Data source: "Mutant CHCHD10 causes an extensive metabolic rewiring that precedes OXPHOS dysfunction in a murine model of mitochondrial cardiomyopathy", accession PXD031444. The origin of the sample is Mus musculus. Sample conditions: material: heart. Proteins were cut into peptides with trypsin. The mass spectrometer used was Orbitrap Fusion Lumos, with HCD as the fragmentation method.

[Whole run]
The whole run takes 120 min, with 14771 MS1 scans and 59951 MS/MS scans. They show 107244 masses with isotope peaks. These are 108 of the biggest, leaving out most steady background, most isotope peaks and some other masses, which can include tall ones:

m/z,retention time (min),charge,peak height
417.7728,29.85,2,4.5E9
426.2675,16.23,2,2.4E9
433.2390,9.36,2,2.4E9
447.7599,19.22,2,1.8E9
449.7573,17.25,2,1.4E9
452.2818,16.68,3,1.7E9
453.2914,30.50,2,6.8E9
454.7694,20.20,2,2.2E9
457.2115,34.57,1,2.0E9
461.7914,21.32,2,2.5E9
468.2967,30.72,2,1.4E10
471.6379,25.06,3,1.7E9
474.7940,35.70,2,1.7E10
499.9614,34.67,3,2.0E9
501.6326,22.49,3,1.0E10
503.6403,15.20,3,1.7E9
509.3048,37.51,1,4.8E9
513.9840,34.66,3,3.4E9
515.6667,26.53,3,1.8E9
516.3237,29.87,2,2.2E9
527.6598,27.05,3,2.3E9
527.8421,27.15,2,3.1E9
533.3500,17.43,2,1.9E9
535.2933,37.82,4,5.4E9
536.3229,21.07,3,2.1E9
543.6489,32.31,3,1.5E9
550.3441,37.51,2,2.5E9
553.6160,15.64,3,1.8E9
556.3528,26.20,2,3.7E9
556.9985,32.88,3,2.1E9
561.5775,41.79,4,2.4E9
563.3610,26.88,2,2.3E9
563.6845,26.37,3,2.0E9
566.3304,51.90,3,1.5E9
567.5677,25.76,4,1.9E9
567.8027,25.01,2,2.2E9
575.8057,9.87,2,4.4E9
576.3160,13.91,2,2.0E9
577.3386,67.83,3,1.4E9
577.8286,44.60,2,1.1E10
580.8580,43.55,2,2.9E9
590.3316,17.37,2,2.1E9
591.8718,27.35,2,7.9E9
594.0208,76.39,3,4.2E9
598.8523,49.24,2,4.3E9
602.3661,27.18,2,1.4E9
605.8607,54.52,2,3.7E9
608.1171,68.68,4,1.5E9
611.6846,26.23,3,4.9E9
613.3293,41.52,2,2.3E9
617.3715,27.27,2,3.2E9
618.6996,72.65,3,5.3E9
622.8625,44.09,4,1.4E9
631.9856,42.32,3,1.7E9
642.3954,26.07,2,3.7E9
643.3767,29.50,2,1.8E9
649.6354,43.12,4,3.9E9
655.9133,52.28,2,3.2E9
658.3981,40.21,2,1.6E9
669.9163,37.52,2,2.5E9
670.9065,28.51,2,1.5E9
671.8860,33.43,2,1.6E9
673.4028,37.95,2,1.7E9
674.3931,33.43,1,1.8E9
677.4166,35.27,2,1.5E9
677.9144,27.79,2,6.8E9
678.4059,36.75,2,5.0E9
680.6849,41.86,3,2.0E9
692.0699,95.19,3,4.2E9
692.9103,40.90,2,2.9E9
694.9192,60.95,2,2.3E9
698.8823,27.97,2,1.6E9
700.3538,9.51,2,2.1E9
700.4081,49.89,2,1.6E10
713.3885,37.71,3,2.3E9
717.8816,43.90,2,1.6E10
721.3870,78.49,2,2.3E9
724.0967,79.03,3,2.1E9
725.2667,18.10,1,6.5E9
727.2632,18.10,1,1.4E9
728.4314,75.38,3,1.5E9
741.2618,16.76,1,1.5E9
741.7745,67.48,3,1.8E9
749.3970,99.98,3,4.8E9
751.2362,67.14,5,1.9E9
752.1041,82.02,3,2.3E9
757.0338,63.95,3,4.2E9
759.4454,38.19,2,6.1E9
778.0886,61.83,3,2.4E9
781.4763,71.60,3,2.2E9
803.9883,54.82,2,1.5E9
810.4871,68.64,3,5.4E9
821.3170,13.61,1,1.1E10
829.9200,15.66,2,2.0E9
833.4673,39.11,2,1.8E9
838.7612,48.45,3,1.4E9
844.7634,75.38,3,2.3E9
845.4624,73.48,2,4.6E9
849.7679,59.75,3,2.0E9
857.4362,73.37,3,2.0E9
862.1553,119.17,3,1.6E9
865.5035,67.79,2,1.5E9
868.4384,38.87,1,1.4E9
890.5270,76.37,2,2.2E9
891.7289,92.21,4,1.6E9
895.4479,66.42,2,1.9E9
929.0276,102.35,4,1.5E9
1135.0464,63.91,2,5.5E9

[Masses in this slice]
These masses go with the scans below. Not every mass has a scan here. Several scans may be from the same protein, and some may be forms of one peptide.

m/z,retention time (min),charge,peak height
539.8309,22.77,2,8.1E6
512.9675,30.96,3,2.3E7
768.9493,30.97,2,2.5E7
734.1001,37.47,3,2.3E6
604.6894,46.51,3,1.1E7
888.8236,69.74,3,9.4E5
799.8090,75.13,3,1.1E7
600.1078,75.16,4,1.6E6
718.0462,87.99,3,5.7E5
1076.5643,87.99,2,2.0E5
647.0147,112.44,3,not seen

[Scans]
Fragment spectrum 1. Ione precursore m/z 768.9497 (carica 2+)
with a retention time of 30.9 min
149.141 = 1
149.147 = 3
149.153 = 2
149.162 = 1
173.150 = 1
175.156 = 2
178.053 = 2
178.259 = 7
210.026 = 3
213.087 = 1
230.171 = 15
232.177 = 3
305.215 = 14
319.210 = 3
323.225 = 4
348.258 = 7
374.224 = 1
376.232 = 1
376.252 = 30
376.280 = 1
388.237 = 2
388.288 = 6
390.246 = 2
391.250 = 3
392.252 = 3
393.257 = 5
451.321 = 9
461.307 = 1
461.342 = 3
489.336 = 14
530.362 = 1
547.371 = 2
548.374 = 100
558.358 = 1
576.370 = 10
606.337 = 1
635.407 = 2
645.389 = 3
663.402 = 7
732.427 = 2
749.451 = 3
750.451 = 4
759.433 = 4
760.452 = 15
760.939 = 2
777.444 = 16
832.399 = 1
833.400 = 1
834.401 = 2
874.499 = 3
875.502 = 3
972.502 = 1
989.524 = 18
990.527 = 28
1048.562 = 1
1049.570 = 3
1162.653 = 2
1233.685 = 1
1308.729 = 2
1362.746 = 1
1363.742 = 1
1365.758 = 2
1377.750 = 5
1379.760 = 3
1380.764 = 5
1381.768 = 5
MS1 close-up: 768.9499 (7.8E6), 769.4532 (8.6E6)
Proposed peptide: [+304.2071]-ALSSNPDPK[+304.2071]
Match confidence: 99%
Marked peaks:
y1	451.321
y2	548.374
y4	760.452
y7	1048.562
b1	376.252
b2	489.336
b3	576.370
b4	663.402
b5	777.444
b6	874.499
b7	989.524
y2-18	530.362
b3-18	558.358
b4-18	645.389
b5-18	759.433
b7-17	972.502
a1	348.258
a2	461.342
a4	635.407
a5	749.451
internal-PD	213.087
whole tag	305.215
b6 13C	875.502

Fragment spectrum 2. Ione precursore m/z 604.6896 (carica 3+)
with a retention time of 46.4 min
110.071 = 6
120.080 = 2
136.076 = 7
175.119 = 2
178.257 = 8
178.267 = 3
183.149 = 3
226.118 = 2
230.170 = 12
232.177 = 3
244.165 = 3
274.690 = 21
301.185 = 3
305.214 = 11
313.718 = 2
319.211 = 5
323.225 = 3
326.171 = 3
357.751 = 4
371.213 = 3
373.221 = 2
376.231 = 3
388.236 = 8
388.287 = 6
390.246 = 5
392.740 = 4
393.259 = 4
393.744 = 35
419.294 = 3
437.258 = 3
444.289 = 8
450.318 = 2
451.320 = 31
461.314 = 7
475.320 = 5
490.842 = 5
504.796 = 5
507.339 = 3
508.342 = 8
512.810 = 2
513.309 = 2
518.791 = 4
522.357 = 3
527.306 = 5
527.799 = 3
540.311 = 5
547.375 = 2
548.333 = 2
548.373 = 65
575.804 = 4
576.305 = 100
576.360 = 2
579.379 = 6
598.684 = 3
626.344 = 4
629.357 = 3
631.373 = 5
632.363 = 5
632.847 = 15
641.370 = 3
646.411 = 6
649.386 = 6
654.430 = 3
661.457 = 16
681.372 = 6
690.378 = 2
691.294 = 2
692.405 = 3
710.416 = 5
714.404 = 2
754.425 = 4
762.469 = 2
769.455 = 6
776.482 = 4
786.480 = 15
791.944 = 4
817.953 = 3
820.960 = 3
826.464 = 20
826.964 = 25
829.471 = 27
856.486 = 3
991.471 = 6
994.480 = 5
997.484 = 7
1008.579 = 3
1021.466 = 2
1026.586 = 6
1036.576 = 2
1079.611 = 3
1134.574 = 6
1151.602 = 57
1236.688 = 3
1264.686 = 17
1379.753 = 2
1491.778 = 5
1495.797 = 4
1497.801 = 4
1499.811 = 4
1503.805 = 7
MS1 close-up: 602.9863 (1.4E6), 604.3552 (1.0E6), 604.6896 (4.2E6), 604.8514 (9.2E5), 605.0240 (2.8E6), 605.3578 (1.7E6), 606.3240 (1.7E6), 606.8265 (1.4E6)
Proposed peptide: [+304.2071]-RPIDSYDLPK[+304.2071]
Match confidence: 99%
Marked peaks:
y1	451.320
y2	548.373
y2^2	274.690
y3	661.457
y4	776.482
y6	1026.586
b1	461.314
b4	786.480
b4^2	393.744
b5^2	437.258
b6	1036.576
b6^2	518.791
b7	1151.602
b7^2	576.305
b8	1264.686
b8^2	632.847
b9^2	681.372
y8-18	1236.688
b3-17	654.430
b4-17	769.455
b5-17	856.486
b7-17	1134.574
a6	1008.579
precursor-18^3	598.684
internal-PID	326.171
internal-PIDSYD	691.294
immonium Y	136.076
whole tag	305.214

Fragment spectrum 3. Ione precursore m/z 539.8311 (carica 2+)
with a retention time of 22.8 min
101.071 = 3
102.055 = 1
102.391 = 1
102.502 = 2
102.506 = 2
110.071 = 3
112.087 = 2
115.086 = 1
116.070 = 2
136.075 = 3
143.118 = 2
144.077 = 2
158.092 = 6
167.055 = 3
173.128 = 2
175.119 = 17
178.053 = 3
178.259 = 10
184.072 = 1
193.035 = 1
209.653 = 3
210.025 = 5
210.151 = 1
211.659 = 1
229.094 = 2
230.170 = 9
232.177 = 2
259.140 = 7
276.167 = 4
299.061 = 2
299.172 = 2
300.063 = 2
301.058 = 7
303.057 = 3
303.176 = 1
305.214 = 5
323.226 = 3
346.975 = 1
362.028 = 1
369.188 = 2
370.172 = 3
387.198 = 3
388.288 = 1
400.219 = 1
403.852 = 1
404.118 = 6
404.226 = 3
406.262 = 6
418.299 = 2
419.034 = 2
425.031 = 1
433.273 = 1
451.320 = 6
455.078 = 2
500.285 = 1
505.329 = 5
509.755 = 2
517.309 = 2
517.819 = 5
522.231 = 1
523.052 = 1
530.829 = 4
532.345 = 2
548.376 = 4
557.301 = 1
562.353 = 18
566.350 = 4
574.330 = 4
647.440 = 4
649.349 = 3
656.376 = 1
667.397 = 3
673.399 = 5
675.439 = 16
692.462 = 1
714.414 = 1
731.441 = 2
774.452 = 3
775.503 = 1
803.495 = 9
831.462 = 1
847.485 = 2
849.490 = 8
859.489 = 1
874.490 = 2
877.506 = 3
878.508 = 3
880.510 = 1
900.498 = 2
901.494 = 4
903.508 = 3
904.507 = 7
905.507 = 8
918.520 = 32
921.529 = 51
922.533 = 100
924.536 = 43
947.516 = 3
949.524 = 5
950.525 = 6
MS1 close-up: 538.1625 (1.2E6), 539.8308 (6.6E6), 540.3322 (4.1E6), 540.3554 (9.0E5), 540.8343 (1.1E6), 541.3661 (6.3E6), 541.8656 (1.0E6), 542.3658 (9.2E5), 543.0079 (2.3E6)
Proposed peptide: [+304.2071]-TVGLQTR
Match confidence: 85%
Lower-ranked matches: something else (15%)
Marked peaks:
y1	175.119
y2	276.167
y3	404.226
y4	517.309
y5	574.330
y6	673.399
b1	406.262
b2	505.329
b3	562.353
b4	675.439
b5	803.495
y1-17	158.092
y2-17	259.140
y3-17	387.198
y4-17	500.285
y5-17	557.301
y6-17	656.376
a4	647.440
a5	775.503
precursor-18^2	530.829
immonium Q	101.071
immonium R-17	112.087
whole tag	305.214

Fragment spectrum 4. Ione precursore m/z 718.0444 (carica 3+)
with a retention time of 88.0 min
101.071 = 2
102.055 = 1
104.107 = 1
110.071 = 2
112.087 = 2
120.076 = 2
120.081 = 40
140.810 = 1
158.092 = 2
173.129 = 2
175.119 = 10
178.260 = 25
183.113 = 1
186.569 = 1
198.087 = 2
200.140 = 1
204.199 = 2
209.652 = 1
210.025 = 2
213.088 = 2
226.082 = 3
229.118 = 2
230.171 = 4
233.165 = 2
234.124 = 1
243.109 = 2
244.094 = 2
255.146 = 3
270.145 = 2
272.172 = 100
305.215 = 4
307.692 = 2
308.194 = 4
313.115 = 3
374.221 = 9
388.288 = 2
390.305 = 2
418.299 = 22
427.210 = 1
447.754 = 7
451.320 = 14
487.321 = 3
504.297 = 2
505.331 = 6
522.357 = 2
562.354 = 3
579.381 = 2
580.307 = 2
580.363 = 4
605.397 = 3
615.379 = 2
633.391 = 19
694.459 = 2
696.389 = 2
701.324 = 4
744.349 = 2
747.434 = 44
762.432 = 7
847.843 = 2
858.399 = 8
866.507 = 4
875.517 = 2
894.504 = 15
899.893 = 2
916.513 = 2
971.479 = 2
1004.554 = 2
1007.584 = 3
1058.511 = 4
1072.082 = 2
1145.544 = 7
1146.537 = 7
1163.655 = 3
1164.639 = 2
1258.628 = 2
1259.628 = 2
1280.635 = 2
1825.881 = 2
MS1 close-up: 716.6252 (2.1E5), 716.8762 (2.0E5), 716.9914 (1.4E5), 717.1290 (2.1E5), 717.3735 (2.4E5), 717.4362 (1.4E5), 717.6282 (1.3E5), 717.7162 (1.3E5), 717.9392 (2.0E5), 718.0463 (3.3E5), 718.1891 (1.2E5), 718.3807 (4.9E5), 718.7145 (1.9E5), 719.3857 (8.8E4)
Proposed peptide: [+304.2071]-ISQNFLSSINEDIDPR
Match confidence: 99%
Marked peaks:
y1	175.119
y2	272.172
y6	744.349
y7	858.399
y8	971.479
y9	1058.511
y10	1145.544
y11	1258.628
b1	418.299
b2	505.331
b3	633.391
b4	747.434
b5	894.504
b6	1007.584
y1-17	158.092
y2-17	255.146
b2-18	487.321
b3-18	615.379
a1	390.305
a3	605.397
a5	866.507
internal-DP	213.088
internal-NE-18	226.082
internal-DI	229.118
internal-QN	243.109
internal-NE	244.094
immonium Q	101.071
immonium E	102.055
immonium R-17	112.087
immonium F	120.081
whole tag	305.215
y11 13C	1259.628

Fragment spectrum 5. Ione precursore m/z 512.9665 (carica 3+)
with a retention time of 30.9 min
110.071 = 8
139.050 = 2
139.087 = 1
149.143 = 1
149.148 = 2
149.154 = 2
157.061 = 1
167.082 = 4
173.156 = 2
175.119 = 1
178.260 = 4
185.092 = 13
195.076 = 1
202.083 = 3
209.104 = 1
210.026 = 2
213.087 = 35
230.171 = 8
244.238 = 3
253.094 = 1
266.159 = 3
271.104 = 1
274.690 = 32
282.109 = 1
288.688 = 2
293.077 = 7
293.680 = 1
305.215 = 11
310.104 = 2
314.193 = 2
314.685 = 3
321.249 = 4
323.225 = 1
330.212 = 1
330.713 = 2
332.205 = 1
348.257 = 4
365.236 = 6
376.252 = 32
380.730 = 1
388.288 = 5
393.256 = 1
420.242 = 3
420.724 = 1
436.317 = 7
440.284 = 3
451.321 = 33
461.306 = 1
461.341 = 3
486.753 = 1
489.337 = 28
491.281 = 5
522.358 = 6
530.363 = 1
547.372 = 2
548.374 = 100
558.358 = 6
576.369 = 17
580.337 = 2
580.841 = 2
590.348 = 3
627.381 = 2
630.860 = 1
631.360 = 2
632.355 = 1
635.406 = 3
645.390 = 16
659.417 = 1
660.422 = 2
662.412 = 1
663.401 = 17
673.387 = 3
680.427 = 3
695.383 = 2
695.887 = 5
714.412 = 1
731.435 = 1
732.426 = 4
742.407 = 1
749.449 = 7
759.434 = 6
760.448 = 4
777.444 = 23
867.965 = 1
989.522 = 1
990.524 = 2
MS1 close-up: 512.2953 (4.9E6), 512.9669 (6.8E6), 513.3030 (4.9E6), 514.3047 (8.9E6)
Same neutral mass as scan 1, at another charge and at about the same time. Recurring here: that scan's b2, b3, b4, b5, b7, y1, y2 and y4.
Proposed peptide: [+304.2071]-ALSSNPDPK[+304.2071]
Match confidence: 99%
Marked peaks:
y1	451.321
y2	548.374
y2^2	274.690
y3^2	332.205
y4	760.448
y4^2	380.730
b1	376.252
b2	489.337
b3	576.369
b4	663.401
b5	777.444
b7	989.522
y2-18	530.363
b3-18	558.358
b4-18	645.390
b5-18	759.434
a1	348.257
a2	461.341
a4	635.406
a5	749.449
internal-PD-28	185.092
internal-SN	202.083
internal-PD	213.087
whole tag	305.215
b7 13C	990.524

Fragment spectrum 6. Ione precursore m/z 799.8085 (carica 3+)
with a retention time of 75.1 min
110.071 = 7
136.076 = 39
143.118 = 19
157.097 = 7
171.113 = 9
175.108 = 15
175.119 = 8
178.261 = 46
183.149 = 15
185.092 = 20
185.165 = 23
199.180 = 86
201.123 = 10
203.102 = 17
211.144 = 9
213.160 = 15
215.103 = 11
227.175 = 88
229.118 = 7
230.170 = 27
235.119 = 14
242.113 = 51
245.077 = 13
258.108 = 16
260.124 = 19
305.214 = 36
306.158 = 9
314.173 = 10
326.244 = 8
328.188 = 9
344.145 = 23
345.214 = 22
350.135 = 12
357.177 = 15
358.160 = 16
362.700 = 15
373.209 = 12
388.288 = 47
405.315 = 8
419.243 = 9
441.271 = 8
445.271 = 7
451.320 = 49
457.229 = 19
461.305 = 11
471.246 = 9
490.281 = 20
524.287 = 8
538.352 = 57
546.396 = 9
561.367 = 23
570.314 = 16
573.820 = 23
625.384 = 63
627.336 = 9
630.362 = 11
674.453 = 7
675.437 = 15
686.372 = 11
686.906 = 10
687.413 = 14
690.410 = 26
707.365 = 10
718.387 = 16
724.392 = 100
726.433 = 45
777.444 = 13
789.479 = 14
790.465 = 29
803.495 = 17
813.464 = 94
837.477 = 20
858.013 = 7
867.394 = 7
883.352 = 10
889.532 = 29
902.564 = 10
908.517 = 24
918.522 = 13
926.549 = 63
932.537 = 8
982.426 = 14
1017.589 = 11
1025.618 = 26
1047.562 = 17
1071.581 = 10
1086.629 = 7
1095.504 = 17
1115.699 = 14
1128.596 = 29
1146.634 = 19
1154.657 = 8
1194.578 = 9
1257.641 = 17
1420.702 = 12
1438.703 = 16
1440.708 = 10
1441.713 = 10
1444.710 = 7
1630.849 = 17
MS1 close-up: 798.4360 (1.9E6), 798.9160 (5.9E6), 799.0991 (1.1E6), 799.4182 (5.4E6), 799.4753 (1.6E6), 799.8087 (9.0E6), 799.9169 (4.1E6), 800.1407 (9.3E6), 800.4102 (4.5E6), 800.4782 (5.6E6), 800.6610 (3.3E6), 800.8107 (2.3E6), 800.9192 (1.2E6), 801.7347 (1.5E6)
Proposed peptide: IIVDELK[+304.2071]QEVISTSSK[+304.2071]
Match confidence: 99%
Marked peaks:
y1	451.320
y2	538.352
y3	625.384
y4	726.433
y5	813.464
y6	926.549
y7	1025.618
y8	1154.657
y10^2	858.013
b2	227.175
b3	326.244
b4	441.271
b5	570.314
b7	1115.699
b9^2	686.906
a2	199.180
internal-IVD	328.188
internal-VDE	344.145
internal-QEV	357.177
internal-DEL	358.160
internal-IVDE	457.229
internal-LK[+304.2071]Q	674.453
internal-ELK[+304.2071]	675.437
internal-K[+304.2071]QE	690.410
internal-K[+304.2071]QEV	789.479
internal-DELK[+304.2071]	790.465
internal-ELK[+304.2071]Q	803.495
whole tag	305.214
b9^2 13C	687.413

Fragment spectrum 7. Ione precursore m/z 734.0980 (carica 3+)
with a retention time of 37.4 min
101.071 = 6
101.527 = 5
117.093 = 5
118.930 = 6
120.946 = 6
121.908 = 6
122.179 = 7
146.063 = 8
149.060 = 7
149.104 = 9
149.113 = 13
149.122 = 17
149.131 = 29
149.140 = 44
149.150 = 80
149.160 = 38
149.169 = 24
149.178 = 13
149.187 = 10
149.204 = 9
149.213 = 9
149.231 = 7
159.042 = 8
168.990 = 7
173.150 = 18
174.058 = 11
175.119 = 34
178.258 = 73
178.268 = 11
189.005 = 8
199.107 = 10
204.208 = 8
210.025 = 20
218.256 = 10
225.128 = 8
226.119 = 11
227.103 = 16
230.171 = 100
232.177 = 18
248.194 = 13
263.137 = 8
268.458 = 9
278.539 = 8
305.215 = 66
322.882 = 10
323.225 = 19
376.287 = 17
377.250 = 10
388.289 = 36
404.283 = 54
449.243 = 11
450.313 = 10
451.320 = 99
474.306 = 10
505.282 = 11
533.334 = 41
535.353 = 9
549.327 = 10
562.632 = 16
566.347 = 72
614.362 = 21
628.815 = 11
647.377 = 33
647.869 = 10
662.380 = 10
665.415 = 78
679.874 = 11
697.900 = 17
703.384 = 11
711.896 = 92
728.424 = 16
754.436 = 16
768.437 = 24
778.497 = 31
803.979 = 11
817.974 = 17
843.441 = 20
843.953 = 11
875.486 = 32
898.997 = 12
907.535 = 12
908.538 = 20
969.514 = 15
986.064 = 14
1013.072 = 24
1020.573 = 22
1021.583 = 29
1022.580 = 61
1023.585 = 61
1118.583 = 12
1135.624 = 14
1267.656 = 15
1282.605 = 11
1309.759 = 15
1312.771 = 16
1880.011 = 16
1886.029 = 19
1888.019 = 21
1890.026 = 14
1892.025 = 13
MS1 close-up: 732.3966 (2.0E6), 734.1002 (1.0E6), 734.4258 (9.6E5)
Proposed peptide: [+304.2071]-VNK[+304.2071]DNNEIVDK[+304.2071]
Match confidence: 99%
Marked peaks:
y1	451.320
y2	566.347
y3	665.415
y4	778.497
y5	907.535
y6	1021.583
y7	1135.624
y10^2	898.997
b1	404.283
b4^2	533.334
b6^2	647.377
b7^2	711.896
b8^2	768.437
b9^2	817.974
b10^2	875.486
y2-17	549.327
b7-17^2	703.384
a1	376.287
precursor-17^3	728.424
internal-NK[+304.2071]D	662.380
whole tag	305.215

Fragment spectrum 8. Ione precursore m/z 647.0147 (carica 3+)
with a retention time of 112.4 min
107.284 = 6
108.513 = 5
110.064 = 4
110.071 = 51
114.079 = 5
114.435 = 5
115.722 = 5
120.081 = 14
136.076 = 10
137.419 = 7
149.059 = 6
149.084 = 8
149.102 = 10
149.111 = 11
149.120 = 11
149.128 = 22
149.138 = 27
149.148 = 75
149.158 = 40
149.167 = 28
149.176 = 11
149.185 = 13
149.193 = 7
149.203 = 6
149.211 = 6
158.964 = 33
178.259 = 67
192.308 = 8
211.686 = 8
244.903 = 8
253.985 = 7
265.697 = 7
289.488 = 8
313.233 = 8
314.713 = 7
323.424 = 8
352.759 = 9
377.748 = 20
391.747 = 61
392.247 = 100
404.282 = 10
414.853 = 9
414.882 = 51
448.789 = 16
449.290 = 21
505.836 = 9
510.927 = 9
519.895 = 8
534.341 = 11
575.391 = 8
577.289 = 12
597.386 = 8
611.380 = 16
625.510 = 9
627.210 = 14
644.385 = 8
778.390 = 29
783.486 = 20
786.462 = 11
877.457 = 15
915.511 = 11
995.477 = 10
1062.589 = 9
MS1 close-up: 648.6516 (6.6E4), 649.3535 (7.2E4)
Proposed peptide: [+304.2071]-SEEQVFEAALAWVR
Match confidence: 90%
Marked peaks:
y5	644.385
y7	786.462
y8	915.511
y9	1062.589
b1	392.247
b4	778.390
b5	877.457
immonium F	120.081

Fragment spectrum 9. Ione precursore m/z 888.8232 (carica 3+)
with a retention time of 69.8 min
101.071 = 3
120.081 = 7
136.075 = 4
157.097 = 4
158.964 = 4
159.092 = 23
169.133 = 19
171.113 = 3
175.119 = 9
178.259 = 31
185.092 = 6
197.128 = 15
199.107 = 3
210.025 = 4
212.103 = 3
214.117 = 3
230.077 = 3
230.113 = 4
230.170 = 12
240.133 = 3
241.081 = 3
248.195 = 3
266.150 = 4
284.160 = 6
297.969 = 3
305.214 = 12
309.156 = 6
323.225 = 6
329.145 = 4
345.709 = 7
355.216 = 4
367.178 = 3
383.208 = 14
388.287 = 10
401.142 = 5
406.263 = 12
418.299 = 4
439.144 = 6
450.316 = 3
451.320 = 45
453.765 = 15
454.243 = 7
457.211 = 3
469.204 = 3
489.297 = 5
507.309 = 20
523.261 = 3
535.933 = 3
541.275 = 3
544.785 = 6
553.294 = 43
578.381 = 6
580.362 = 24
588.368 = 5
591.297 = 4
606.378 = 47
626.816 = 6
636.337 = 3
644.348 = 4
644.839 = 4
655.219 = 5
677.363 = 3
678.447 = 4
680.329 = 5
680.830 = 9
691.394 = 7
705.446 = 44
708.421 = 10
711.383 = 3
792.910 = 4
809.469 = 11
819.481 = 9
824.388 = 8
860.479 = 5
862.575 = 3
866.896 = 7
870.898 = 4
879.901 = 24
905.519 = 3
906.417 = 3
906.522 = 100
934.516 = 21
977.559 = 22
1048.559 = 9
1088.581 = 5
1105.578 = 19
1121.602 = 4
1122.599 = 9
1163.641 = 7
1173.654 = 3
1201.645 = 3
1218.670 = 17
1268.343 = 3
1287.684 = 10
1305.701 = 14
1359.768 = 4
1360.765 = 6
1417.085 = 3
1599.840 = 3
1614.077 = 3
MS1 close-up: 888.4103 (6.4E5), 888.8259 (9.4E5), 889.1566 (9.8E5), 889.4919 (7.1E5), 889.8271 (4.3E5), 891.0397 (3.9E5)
Proposed peptide: [+304.2071]-TTVVNDNGLSPVWAPTQEK[+304.2071]
Match confidence: 99%
Marked peaks:
y1	451.320
y2	580.362
y3	708.421
y4	809.469
y5	906.522
y5^2	453.765
y6	977.559
y7	1163.641
y9	1359.768
b1	406.263
b2	507.309
b3	606.378
b4	705.446
b6	934.516
b7	1048.559
b8	1105.578
b9	1218.670
b10	1305.701
y3-17	691.394
y3-18^2	345.709
b2-18	489.297
b3-18	588.368
b9-17	1201.645
b10-18	1287.684
a3	578.381
internal-SP-28	157.097
internal-PV-28	169.133
internal-GL	171.113
internal-SP	185.092
internal-PV	197.128
internal-PT	199.107
internal-TQ-18	212.103
internal-VN	214.117
internal-ND	230.077
internal-TQ	230.113
internal-SPV-18	266.150
internal-SPV	284.160
internal-VND	329.145
internal-PVW	383.208
internal-NDNG	401.142
internal-PVWA	454.243
immonium Q	101.071
immonium W	159.092
whole tag	305.214
y9 13C	1360.765

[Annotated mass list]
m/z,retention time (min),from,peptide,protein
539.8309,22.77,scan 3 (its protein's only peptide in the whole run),[+304.2071]-TVGLQTR,Hsd17b12 (rests on one peptide)
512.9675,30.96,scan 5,[+304.2071]-ALSSNPDPK[+304.2071],Oxsm
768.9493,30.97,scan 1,[+304.2071]-ALSSNPDPK[+304.2071],Oxsm
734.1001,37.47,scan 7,[+304.2071]-VNK[+304.2071]DNNEIVDK[+304.2071],Abr
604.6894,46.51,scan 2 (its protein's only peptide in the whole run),[+304.2071]-RPIDSYDLPK[+304.2071],Lmo7 (rests on one peptide)
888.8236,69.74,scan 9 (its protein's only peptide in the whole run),[+304.2071]-TTVVNDNGLSPVWAPTQEK[+304.2071],Plcg2 (rests on one peptide)
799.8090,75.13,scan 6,IIVDELK[+304.2071]QEVISTSSK[+304.2071],Rack1
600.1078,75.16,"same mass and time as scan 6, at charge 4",IIVDELK[+304.2071]QEVISTSSK[+304.2071],Rack1
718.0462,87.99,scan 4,[+304.2071]-ISQNFLSSINEDIDPR,Abr
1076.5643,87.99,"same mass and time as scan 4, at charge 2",[+304.2071]-ISQNFLSSINEDIDPR,Abr
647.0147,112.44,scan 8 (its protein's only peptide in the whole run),[+304.2071]-SEEQVFEAALAWVR,Klhl18 (rests on one peptide)

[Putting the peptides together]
- Scans 4 and 7: 2 peptides of Active breakpoint cluster region-related protein (Abr, Q5SSL4). These scans cover residues 273-288 and 579-589 of its 859 residues.